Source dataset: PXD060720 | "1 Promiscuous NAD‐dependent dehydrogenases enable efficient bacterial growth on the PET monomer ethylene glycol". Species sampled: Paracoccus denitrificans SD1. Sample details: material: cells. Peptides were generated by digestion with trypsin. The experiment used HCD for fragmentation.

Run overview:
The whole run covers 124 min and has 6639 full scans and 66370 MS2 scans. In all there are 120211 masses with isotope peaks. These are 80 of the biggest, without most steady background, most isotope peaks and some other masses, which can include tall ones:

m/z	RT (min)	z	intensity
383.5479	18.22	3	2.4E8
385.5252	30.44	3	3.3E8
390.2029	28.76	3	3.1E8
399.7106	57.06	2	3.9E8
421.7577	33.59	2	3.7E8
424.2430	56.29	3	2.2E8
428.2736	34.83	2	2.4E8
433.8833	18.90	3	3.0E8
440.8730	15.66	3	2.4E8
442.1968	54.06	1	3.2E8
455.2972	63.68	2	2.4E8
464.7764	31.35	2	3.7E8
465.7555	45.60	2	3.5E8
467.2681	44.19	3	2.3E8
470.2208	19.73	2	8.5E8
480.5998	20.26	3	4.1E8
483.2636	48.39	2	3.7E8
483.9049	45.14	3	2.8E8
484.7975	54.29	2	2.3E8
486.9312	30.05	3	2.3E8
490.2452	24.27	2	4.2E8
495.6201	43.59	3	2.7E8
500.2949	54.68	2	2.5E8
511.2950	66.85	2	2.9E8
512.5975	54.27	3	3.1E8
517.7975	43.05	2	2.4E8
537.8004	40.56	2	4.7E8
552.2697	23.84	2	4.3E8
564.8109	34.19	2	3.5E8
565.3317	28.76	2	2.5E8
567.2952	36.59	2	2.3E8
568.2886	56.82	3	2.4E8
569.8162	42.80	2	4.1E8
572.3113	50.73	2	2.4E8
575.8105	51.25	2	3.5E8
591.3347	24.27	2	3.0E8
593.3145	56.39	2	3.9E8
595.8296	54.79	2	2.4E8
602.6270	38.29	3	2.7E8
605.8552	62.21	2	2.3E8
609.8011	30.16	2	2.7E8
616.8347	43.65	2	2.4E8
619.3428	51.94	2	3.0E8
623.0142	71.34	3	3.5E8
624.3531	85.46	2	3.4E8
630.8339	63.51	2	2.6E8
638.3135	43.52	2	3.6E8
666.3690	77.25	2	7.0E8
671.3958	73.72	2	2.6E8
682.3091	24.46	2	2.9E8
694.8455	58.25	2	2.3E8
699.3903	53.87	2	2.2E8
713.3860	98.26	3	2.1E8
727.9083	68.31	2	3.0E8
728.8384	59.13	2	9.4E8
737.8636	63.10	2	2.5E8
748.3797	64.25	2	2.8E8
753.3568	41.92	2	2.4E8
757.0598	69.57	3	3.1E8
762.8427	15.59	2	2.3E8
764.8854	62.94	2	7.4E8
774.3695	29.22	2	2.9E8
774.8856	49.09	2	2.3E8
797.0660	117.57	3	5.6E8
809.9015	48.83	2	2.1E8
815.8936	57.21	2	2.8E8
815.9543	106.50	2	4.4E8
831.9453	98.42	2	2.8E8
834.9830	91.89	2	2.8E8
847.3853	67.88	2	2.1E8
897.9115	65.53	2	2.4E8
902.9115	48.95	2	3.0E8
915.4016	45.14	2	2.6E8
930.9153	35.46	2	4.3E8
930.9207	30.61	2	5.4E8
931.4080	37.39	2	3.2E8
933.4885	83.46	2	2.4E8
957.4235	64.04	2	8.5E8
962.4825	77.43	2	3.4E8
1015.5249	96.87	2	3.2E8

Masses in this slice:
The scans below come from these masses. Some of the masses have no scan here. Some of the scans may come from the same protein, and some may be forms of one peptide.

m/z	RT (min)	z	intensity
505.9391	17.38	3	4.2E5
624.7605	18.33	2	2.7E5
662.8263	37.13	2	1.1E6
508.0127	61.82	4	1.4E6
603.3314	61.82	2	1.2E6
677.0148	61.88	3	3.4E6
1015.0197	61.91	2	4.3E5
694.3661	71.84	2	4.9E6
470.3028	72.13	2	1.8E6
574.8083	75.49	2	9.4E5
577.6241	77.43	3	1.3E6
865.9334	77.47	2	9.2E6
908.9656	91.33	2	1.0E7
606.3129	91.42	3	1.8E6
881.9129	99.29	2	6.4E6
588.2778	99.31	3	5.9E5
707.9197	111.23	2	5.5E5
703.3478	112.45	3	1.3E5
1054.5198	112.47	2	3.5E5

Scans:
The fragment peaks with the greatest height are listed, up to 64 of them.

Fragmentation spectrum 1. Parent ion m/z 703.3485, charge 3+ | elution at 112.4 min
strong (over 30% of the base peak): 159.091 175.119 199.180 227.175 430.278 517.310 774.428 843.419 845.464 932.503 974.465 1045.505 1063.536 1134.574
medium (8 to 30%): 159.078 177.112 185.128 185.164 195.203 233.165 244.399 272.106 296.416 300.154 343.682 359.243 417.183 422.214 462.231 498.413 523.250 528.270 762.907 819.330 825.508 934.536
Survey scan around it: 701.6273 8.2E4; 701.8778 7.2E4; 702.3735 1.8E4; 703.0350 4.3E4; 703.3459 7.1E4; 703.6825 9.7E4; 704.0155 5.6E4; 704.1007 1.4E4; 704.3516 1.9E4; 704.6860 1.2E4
Assignment: ILEGDPAFMAMSAAWSAALR
Chance of being right: 99%
Other possibilities: none in contention
Explained peaks: 175.119 [y1]; 359.243 [y3]; 430.278 [y4]; 517.310 [y5]; 774.428 [y7]; 845.464 [y8]; 932.503 [y9]; 1063.536 [y10]; 1134.574 [y11]; 227.175 [b2]; 528.270 [b5]; 843.419 [b8]; 974.465 [b9]; 1045.505 [b10]; 343.682 [y6-NH3^2]; 199.180 [a2]; 159.078 [SA internal]; 185.128 [AL internal]; 300.154 [LEG internal]; 159.091 [imm(W)]

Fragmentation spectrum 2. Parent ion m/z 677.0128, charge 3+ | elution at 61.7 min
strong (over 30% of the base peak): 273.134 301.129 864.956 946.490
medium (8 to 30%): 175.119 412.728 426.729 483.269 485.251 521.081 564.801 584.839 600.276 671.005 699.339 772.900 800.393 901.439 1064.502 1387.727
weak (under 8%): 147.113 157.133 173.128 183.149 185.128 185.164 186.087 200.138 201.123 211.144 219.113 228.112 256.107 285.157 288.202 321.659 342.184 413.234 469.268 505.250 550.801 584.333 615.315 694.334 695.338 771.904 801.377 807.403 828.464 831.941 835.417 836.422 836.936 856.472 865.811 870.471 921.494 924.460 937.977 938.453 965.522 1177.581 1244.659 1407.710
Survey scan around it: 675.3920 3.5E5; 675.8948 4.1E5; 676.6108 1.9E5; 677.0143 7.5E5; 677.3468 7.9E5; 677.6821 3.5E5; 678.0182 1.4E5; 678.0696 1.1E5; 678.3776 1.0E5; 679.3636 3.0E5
Assignment: HYGQRPIIYTTVDFYR
Chance of being right: 99%
Other possibilities: none in contention
Explained peaks: 175.119 [y1]; 485.251 [y3]; 600.276 [y4]; 699.339 [y5]; 800.393 [y6]; 901.439 [y7]; 1064.502 [y8]; 1177.581 [y9]; 1387.727 [y11]; 864.956 [y14^2]; 946.490 [y15^2]; 301.129 [b2]; 321.659 [b5^2]; 426.729 [b7^2]; 965.522 [b8]; 483.269 [b8^2]; 564.801 [b9^2]; 772.900 [b13^2]; 937.977 [y15-NH3^2]; 835.417 [b7-NH3]; 273.134 [a2]; 671.005 [precursor-H2O^3]; 173.128 [TV-CO internal]; 183.149 [PI-CO internal]; 186.087 [GQ internal]; 201.123 [TV internal]; 211.144 [PI internal]; 505.250 [YGQR internal]

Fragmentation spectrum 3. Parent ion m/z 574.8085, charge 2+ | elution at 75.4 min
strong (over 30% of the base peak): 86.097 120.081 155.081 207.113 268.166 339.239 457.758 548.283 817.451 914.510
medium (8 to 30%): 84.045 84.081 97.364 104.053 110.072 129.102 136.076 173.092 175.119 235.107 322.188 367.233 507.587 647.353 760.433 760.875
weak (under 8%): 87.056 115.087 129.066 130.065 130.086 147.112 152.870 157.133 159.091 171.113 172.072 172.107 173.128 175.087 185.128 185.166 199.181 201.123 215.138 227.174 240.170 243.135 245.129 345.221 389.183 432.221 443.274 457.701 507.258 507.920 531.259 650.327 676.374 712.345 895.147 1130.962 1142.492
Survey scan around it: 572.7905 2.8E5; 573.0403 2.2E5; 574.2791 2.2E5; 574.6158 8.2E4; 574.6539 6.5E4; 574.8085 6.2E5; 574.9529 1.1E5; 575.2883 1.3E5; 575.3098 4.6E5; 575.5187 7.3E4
Assignment: SFPGLVPEFR
Chance of being right: 99%
Other possibilities: none in contention
Explained peaks: 175.119 [y1]; 322.188 [y2]; 548.283 [y4]; 647.353 [y5]; 760.433 [y6]; 817.451 [y7]; 914.510 [y8]; 457.758 [y8^2]; 235.107 [b2]; 389.183 [b4]; 531.259 [y4-NH3]; 207.113 [a2]; 155.081 [PG internal]; 171.113 [GL internal]; 245.129 [FP internal]; 268.166 [PGL internal]; 367.233 [PGLV internal]; 84.045 [imm(E-H2O)]; 86.097 [imm(L/I)]; 120.081 [imm(F)]

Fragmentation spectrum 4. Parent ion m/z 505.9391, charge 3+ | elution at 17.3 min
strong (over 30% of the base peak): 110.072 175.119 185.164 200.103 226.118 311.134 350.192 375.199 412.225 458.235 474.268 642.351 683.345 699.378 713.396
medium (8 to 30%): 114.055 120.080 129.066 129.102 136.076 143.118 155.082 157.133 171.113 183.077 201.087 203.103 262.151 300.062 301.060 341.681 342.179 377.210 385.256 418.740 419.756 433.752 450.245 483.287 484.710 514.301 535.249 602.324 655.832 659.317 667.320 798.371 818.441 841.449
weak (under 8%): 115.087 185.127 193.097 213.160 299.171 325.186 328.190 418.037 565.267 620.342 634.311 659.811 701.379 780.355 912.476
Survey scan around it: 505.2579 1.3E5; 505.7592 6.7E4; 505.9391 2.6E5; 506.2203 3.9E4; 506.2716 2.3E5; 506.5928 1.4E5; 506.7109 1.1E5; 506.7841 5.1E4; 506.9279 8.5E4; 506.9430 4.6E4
Assignment: unknown

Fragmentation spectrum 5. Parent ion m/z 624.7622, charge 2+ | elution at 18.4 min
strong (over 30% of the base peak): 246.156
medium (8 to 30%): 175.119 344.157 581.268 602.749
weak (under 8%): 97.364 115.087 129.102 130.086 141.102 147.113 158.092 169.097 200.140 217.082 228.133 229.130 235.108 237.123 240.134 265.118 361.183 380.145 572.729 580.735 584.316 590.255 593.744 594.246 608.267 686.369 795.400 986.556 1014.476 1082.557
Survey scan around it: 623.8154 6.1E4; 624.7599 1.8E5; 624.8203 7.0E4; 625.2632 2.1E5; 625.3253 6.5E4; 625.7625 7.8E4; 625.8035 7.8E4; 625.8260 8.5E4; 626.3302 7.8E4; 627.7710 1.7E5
Assignment: no peptide assigned

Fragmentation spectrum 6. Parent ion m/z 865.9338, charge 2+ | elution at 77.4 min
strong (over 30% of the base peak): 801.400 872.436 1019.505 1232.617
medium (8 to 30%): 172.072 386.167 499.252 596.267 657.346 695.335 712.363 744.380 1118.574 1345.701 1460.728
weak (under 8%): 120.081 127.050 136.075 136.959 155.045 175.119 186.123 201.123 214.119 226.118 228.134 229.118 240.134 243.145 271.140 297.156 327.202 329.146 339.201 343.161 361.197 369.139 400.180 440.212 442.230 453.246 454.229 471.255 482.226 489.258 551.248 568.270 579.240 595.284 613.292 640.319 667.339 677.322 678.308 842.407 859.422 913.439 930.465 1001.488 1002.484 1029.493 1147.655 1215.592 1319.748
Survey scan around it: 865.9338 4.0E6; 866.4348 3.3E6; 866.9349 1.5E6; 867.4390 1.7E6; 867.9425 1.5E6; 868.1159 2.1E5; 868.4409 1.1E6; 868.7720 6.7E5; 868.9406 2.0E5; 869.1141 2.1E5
Assignment: GNVDLNVFAGSPAQWR
Chance of being right: 99%
Other possibilities: none in contention
Explained peaks: 175.119 [y1]; 361.197 [y2]; 489.258 [y3]; 657.346 [y5]; 744.380 [y6]; 801.400 [y7]; 872.436 [y8]; 1019.505 [y9]; 1118.574 [y10]; 1232.617 [y11]; 1345.701 [y12]; 1460.728 [y13]; 172.072 [b2]; 271.140 [b3]; 386.167 [b4]; 499.252 [b5]; 613.292 [b6]; 712.363 [b7]; 930.465 [b9]; 640.319 [y5-NH3]; 1001.488 [y9-H2O]; 1002.484 [y9-NH3]; 1215.592 [y11-NH3]; 155.045 [b2-NH3]; 369.139 [b4-NH3]; 482.226 [b5-NH3]; 595.284 [b6-H2O]; 596.267 [b6-NH3]; 695.335 [b7-NH3]; 842.407 [b8-NH3]; 913.439 [b9-NH3]; 243.145 [a3]; 471.255 [a5]; 186.123 [NV-CO internal]; 201.123 [DL-CO internal]; 214.119 [NV internal]; 228.134 [LN internal]; 229.118 [DL internal]; 297.156 [PAQ internal]; 327.202 [LNV internal]; 329.146 [NVD internal]; 343.161 [DLN internal]; 442.230 [NVDL internal]; 120.081 [imm(F)]

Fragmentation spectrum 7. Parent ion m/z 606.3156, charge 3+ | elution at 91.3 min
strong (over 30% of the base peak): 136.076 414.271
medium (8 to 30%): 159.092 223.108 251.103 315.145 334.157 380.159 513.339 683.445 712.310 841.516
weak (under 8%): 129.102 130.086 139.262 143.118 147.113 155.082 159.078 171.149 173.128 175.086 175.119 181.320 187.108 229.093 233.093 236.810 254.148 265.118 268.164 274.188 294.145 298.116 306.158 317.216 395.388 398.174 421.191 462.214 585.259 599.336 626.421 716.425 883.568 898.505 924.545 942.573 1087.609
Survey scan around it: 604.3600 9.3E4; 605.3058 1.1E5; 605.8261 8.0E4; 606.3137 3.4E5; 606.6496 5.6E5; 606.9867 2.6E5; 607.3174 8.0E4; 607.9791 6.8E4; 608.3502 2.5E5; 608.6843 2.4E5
Assignment: YSFWQYTGTGIVPGIK
Chance of being right: 99%
Other possibilities: none in contention
Explained peaks: 147.113 [y1]; 317.216 [y3]; 414.271 [y4]; 513.339 [y5]; 626.421 [y6]; 683.445 [y7]; 841.516 [y9]; 942.573 [y10]; 251.103 [b2]; 398.174 [b3]; 712.310 [b5]; 129.102 [y1-H2O]; 130.086 [y1-NH3]; 924.545 [y10-H2O]; 1087.609 [y11-H2O]; 233.093 [b2-H2O]; 380.159 [b3-H2O]; 223.108 [a2]; 155.082 [PG internal]; 159.078 [TG internal]; 254.148 [VPG internal]; 265.118 [YT internal]; 268.164 [PGI internal]; 306.158 [FW-CO internal]; 315.145 [WQ internal]; 334.157 [FW internal]; 462.214 [FWQ internal]; 136.076 [imm(Y)]; 159.092 [imm(W)]

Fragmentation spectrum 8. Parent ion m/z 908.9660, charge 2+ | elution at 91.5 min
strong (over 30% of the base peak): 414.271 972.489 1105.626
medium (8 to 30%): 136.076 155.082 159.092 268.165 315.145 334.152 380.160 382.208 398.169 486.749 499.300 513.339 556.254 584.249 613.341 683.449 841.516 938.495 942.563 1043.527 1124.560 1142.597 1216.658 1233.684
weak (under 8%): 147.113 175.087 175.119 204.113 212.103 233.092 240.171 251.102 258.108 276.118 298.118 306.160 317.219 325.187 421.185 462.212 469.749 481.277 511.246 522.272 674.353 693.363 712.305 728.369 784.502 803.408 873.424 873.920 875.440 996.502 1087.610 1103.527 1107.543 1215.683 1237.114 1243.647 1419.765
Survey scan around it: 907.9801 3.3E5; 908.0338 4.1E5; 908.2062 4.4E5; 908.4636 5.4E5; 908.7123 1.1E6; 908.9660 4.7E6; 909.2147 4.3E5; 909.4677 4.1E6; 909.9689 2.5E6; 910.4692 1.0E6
Same neutral mass as scan 7, in a different charge state and at about the same time. Recurring here: scan 7's b5, y1, y3, y4, y5, y7, y9 and y10.
Assignment: YSFWQYTGTGIVPGIK
Chance of being right: 99%
Other possibilities: none in contention
Explained peaks: 147.113 [y1]; 317.219 [y3]; 414.271 [y4]; 513.339 [y5]; 683.449 [y7]; 841.516 [y9]; 942.563 [y10]; 1105.626 [y11]; 1233.684 [y12]; 1419.765 [y13]; 251.102 [b2]; 398.169 [b3]; 584.249 [b4]; 712.305 [b5]; 1087.610 [y11-H2O]; 1215.683 [y12-H2O]; 1216.658 [y12-NH3]; 233.092 [b2-H2O]; 380.160 [b3-H2O]; 556.254 [a4]; 155.082 [PG internal]; 268.165 [PGI internal]; 315.145 [WQ internal]; 421.185 [SFW internal]; 462.212 [FWQ internal]; 136.076 [imm(Y)]; 159.092 [imm(W)]

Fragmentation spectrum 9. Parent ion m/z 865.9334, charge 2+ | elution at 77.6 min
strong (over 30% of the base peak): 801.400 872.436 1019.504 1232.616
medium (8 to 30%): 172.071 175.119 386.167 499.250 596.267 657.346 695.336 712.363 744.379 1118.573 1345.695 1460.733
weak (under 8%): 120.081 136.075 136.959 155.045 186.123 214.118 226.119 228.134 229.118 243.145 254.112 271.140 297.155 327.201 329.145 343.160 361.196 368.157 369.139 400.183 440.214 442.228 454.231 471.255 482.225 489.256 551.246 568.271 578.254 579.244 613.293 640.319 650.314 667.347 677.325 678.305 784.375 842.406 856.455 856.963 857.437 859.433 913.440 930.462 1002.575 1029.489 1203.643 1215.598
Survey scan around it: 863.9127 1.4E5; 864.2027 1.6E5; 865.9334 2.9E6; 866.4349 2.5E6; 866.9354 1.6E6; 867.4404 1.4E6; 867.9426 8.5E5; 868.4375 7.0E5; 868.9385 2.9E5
The same precursor as scan 6 and at about the same time. The peaks in common include that scan's y6, y7, y8, y9, y10, y11, y12 and y13.
Assignment: GNVDLNVFAGSPAQWR
Chance of being right: 99%
Other possibilities: none in contention
Explained peaks: 175.119 [y1]; 361.196 [y2]; 489.256 [y3]; 657.346 [y5]; 744.379 [y6]; 801.400 [y7]; 872.436 [y8]; 1019.504 [y9]; 1118.573 [y10]; 1232.616 [y11]; 1345.695 [y12]; 1460.733 [y13]; 172.071 [b2]; 271.140 [b3]; 386.167 [b4]; 499.250 [b5]; 613.293 [b6]; 712.363 [b7]; 859.433 [b8]; 930.462 [b9]; 640.319 [y5-NH3]; 784.375 [y7-NH3]; 1215.598 [y11-NH3]; 155.045 [b2-NH3]; 254.112 [b3-NH3]; 368.157 [b4-H2O]; 369.139 [b4-NH3]; 482.225 [b5-NH3]; 596.267 [b6-NH3]; 695.336 [b7-NH3]; 842.406 [b8-NH3]; 913.440 [b9-NH3]; 243.145 [a3]; 471.255 [a5]; 186.123 [NV-CO internal]; 214.118 [NV internal]; 228.134 [LN internal]; 229.118 [DL internal]; 297.155 [PAQ internal]; 327.201 [LNV internal]; 329.145 [NVD internal]; 343.160 [DLN internal]; 442.228 [NVDL internal]; 120.081 [imm(F)]

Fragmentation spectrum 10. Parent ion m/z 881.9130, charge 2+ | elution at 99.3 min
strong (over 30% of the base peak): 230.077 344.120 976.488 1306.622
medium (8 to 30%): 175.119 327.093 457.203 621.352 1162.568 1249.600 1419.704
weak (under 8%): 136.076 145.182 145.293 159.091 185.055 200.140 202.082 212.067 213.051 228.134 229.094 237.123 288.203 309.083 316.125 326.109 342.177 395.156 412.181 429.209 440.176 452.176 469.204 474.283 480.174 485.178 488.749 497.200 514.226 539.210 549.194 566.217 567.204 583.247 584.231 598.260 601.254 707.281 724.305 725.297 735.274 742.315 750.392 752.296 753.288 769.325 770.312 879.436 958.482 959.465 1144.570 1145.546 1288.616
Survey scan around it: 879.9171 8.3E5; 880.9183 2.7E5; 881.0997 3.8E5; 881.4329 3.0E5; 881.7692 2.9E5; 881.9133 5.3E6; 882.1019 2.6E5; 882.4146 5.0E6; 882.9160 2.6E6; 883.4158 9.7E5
Assignment: DNNLGSWPEEFWLR
Chance of being right: 99%
Other possibilities: none in contention
Explained peaks: 175.119 [y1]; 288.203 [y2]; 474.283 [y3]; 621.352 [y4]; 750.392 [y5]; 879.436 [y6]; 976.488 [y7]; 488.749 [y7^2]; 1162.568 [y8]; 1249.600 [y9]; 1306.622 [y10]; 1419.704 [y11]; 230.077 [b2]; 344.120 [b3]; 457.203 [b4]; 514.226 [b5]; 601.254 [b6]; 958.482 [y7-H2O]; 959.465 [y7-NH3]; 1145.546 [y8-NH3]; 1288.616 [y10-H2O]; 212.067 [b2-H2O]; 213.051 [b2-NH3]; 326.109 [b3-H2O]; 327.093 [b3-NH3]; 440.176 [b4-NH3]; 497.200 [b5-NH3]; 583.247 [b6-H2O]; 584.231 [b6-NH3]; 769.325 [b7-H2O]; 770.312 [b7-NH3]; 202.082 [a2]; 316.125 [a3]; 429.209 [a4]; 200.140 [NL-CO internal]; 228.134 [NL internal]; 229.094 [NN internal]; 342.177 [NNL internal]; 159.091 [imm(W)]

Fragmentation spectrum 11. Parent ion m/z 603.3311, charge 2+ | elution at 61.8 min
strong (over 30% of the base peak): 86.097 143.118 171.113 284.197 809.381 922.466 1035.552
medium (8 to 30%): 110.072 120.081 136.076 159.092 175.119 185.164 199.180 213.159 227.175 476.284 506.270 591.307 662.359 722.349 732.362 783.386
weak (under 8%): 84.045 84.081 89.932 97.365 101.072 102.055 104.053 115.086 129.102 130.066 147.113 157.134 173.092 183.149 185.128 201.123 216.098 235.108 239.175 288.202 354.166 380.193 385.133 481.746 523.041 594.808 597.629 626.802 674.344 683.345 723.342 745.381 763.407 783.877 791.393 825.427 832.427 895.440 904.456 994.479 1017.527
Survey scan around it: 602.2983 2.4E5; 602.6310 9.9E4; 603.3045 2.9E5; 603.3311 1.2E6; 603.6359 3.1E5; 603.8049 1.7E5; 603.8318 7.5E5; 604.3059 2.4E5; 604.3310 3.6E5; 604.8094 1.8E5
Assignment: AVLLSMDSTLR
Chance of being right: 99%
Other possibilities: none in contention
Explained peaks: 175.119 [y1]; 288.202 [y2]; 476.284 [y4]; 591.307 [y5]; 722.349 [y6]; 809.381 [y7]; 922.466 [y8]; 1035.552 [y9]; 171.113 [b2]; 284.197 [b3]; 904.456 [y8-H2O]; 143.118 [a2]; 185.164 [VL-CO internal]; 199.180 [LL-CO internal]; 201.123 [LS internal]; 213.159 [VL internal]; 227.175 [LL internal]; 86.097 [imm(L/I)]; 104.053 [imm(M)]

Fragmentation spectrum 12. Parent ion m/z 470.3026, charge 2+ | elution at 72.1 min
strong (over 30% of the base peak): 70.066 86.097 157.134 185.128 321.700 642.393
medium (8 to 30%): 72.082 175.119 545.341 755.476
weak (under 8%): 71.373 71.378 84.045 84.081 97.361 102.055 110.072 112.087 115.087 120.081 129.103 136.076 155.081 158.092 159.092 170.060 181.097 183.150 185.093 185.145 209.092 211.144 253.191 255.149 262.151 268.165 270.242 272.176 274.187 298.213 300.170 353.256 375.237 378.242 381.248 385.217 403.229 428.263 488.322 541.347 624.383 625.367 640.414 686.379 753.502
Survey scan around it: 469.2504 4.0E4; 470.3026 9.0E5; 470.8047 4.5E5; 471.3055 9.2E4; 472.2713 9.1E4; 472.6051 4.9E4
Assignment: ALLPGLLSR
Chance of being right: 99%
Other possibilities: none in contention
Explained peaks: 175.119 [y1]; 262.151 [y2]; 375.237 [y3]; 488.322 [y4]; 545.341 [y5]; 642.393 [y6]; 321.700 [y6^2]; 755.476 [y7]; 378.242 [y7^2]; 185.128 [b2]; 298.213 [b3]; 158.092 [y1-NH3]; 624.383 [y6-H2O]; 625.367 [y6-NH3]; 157.134 [a2]; 155.081 [PG internal]; 183.150 [LP-CO internal]; 211.144 [LP internal]; 268.165 [LPG internal]; 381.248 [LLPG internal]; 70.066 [imm(P)]; 86.097 [imm(L/I)]; 112.087 [imm(R-NH3)]

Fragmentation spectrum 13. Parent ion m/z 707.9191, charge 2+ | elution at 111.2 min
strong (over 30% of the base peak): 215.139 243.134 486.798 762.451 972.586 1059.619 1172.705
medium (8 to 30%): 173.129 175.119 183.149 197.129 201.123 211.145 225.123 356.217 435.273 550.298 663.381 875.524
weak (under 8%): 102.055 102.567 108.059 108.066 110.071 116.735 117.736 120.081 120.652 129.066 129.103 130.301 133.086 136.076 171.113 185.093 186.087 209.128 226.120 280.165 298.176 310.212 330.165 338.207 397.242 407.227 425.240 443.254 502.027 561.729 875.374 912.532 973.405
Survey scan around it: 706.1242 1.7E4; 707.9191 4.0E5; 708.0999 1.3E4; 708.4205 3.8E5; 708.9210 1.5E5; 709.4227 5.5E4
Assignment: EIISPLVLDFLR
Chance of being right: 99%
Other possibilities: none in contention
Explained peaks: 175.119 [y1]; 435.273 [y3]; 550.298 [y4]; 663.381 [y5]; 762.451 [y6]; 972.586 [y8]; 486.798 [y8^2]; 1059.619 [y9]; 1172.705 [y10]; 243.134 [b2]; 356.217 [b3]; 443.254 [b4]; 225.123 [b2-H2O]; 338.207 [b3-H2O]; 425.240 [b4-H2O]; 102.055 [a1]; 215.139 [a2]; 173.129 [IS-CO internal]; 183.149 [PL-CO internal]; 185.093 [SP internal]; 201.123 [IS internal]; 211.145 [PL internal]; 280.165 [ISP-H2O internal]; 298.176 [ISP internal]; 310.212 [PLV internal]; 397.242 [SPLV internal]; 120.081 [imm(F)]

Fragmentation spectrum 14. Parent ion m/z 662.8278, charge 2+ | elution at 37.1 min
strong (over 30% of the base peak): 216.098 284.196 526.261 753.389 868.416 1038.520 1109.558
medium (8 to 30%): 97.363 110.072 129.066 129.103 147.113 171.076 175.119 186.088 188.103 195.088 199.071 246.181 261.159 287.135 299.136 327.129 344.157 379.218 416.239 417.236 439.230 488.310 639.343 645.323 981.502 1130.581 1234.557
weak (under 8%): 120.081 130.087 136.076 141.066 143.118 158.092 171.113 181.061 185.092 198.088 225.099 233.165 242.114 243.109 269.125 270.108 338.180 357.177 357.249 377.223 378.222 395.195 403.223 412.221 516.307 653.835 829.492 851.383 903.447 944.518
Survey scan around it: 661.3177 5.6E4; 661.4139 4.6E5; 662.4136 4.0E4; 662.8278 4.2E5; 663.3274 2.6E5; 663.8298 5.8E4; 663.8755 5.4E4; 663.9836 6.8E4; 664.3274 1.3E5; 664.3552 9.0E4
Assignment: TNAGLDNISTYR
Chance of being right: 99%
Other possibilities: none in contention
Explained peaks: 175.119 [y1]; 338.180 [y2]; 439.230 [y3]; 526.261 [y4]; 639.343 [y5]; 753.389 [y6]; 868.416 [y7]; 981.502 [y8]; 1038.520 [y9]; 1109.558 [y10]; 216.098 [b2]; 287.135 [b3]; 344.157 [b4]; 158.092 [y1-NH3]; 851.383 [y7-NH3]; 198.088 [b2-H2O]; 199.071 [b2-NH3]; 269.125 [b3-H2O]; 270.108 [b3-NH3]; 327.129 [b4-NH3]; 188.103 [a2]; 129.066 [AG internal]; 143.118 [GL-CO internal]; 171.113 [GL internal]; 186.088 [NA internal]; 243.109 [NAG internal]; 357.177 [AGLD internal]; 136.076 [imm(Y)]

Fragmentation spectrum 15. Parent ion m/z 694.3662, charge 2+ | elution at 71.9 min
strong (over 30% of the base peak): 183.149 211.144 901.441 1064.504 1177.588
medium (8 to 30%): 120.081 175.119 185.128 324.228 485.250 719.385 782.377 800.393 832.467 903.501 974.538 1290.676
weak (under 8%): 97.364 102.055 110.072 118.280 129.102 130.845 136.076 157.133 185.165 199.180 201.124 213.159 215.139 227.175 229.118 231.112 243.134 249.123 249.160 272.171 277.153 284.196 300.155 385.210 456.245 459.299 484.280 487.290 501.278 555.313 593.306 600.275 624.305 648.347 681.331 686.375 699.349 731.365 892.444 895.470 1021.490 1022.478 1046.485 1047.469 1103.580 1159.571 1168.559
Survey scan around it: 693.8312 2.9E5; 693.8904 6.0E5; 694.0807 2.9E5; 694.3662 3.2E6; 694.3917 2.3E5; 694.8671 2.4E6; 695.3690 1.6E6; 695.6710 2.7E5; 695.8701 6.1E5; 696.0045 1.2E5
Compared with scan 2, the neutral mass is about 641.30 Da lighter. The peaks in common include scan 2's y1, y3, y4, y5, y6, y7, y8 and y9. Moved by the same mass: that scan's b8 to 324.228 (b3 here).
Assignment: PIIYTTVDFYR
Chance of being right: 99%
Other possibilities: none in contention
Explained peaks: 175.119 [y1]; 485.250 [y3]; 600.275 [y4]; 699.349 [y5]; 800.393 [y6]; 901.441 [y7]; 1064.504 [y8]; 1177.588 [y9]; 1290.676 [y10]; 211.144 [b2]; 324.228 [b3]; 487.290 [b4]; 681.331 [y5-H2O]; 782.377 [y6-H2O]; 1046.485 [y8-H2O]; 1047.469 [y8-NH3]; 1159.571 [y9-H2O]; 183.149 [a2]; 459.299 [a4]; 199.180 [II-CO internal]; 201.124 [TV internal]; 227.175 [II internal]; 249.160 [IY-CO internal]; 277.153 [IY internal]; 120.081 [imm(F)]; 136.076 [imm(Y)]

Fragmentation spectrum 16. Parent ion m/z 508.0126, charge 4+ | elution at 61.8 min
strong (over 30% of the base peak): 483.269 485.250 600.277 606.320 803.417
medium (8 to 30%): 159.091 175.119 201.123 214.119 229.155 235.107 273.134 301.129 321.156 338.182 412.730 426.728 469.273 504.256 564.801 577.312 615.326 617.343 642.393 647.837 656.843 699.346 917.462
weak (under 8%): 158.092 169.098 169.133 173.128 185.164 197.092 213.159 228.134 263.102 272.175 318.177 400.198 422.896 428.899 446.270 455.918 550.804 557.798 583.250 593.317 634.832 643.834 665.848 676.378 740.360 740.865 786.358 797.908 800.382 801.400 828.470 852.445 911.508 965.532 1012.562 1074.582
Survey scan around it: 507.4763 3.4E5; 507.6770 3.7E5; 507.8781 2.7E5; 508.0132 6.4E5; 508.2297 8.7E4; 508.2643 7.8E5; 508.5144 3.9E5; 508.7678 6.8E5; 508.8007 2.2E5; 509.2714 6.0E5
The same neutral mass as scan 2, in a different charge state and at about the same time. The peaks in common include scan 2's b7^2, b8, b8^2, b9^2, y1, y3, y4 and y5.
Assignment: HYGQRPIIYTTVDFYR
Chance of being right: 99%
Other possibilities: none in contention
Explained peaks: 175.119 [y1]; 338.182 [y2]; 485.250 [y3]; 600.277 [y4]; 699.346 [y5]; 301.129 [b2]; 852.445 [b7]; 426.728 [b7^2]; 965.532 [b8]; 483.269 [b8^2]; 564.801 [b9^2]; 615.326 [b10^2]; 665.848 [b11^2]; 158.092 [y1-NH3]; 321.156 [y2-NH3]; 583.250 [y4-NH3]; 606.320 [b10-H2O^2]; 656.843 [b11-H2O^2]; 273.134 [a2]; 173.128 [TV-CO internal]; 201.123 [TV internal]; 235.107 [DF-CO internal]; 263.102 [DF internal]

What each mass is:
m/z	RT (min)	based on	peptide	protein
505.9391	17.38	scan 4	unknown	-
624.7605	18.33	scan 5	unknown	-
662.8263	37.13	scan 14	TNAGLDNISTYR	20S proteasome, A and B subunits (A1B094)
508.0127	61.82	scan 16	HYGQRPIIYTTVDFYR	Glycoside hydrolase, family 25 (A1B433)
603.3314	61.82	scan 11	AVLLSMDSTLR	20S proteasome, A and B subunits (A1B094)
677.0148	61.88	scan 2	HYGQRPIIYTTVDFYR	Glycoside hydrolase, family 25 (A1B433)
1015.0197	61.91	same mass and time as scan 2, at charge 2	HYGQRPIIYTTVDFYR	Glycoside hydrolase, family 25 (A1B433)
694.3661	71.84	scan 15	PIIYTTVDFYR	Glycoside hydrolase, family 25 (A1B433)
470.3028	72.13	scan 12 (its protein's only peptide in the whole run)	ALLPGLLSR	Amino acid/amide ABC transporter membrane protein 1, HAAT family (A1BCB2) (rests on one peptide)
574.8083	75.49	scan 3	SFPGLVPEFR	DUF4422 domain-containing protein (A1BC57)
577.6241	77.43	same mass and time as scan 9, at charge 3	GNVDLNVFAGSPAQWR	Glycoside hydrolase, family 25 (A1B433)
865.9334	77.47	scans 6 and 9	GNVDLNVFAGSPAQWR	Glycoside hydrolase, family 25 (A1B433)
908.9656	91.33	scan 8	YSFWQYTGTGIVPGIK	Glycoside hydrolase, family 25 (A1B433)
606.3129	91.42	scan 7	YSFWQYTGTGIVPGIK	Glycoside hydrolase, family 25 (A1B433)
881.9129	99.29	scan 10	DNNLGSWPEEFWLR	Glycoside hydrolase, family 25 (A1B433)
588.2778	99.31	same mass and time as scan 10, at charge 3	DNNLGSWPEEFWLR	Glycoside hydrolase, family 25 (A1B433)
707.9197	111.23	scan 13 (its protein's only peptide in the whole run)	EIISPLVLDFLR	Transcriptional regulator, LysR family (A1BAU4) (rests on one peptide)
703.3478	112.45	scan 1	ILEGDPAFMAMSAAWSAALR	20S proteasome, A and B subunits (A1B094)
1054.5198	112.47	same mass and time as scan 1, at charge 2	ILEGDPAFMAMSAAWSAALR	20S proteasome, A and B subunits (A1B094)

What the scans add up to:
- Scans 1, 11 and 14: 3 peptides of 20S proteasome, A and B subunits (Pden_0826, A1B094). These scans cover residues 32-43, 188-198 and 225-244 of its 252 residues.
- Scans 2, 6, 7, 8, 9, 10, 15 and 16: 5 peptides of Glycoside hydrolase, family 25 (Pden_2185, A1B433). These scans cover residues 177-206 and 221-252 of its 260 residues.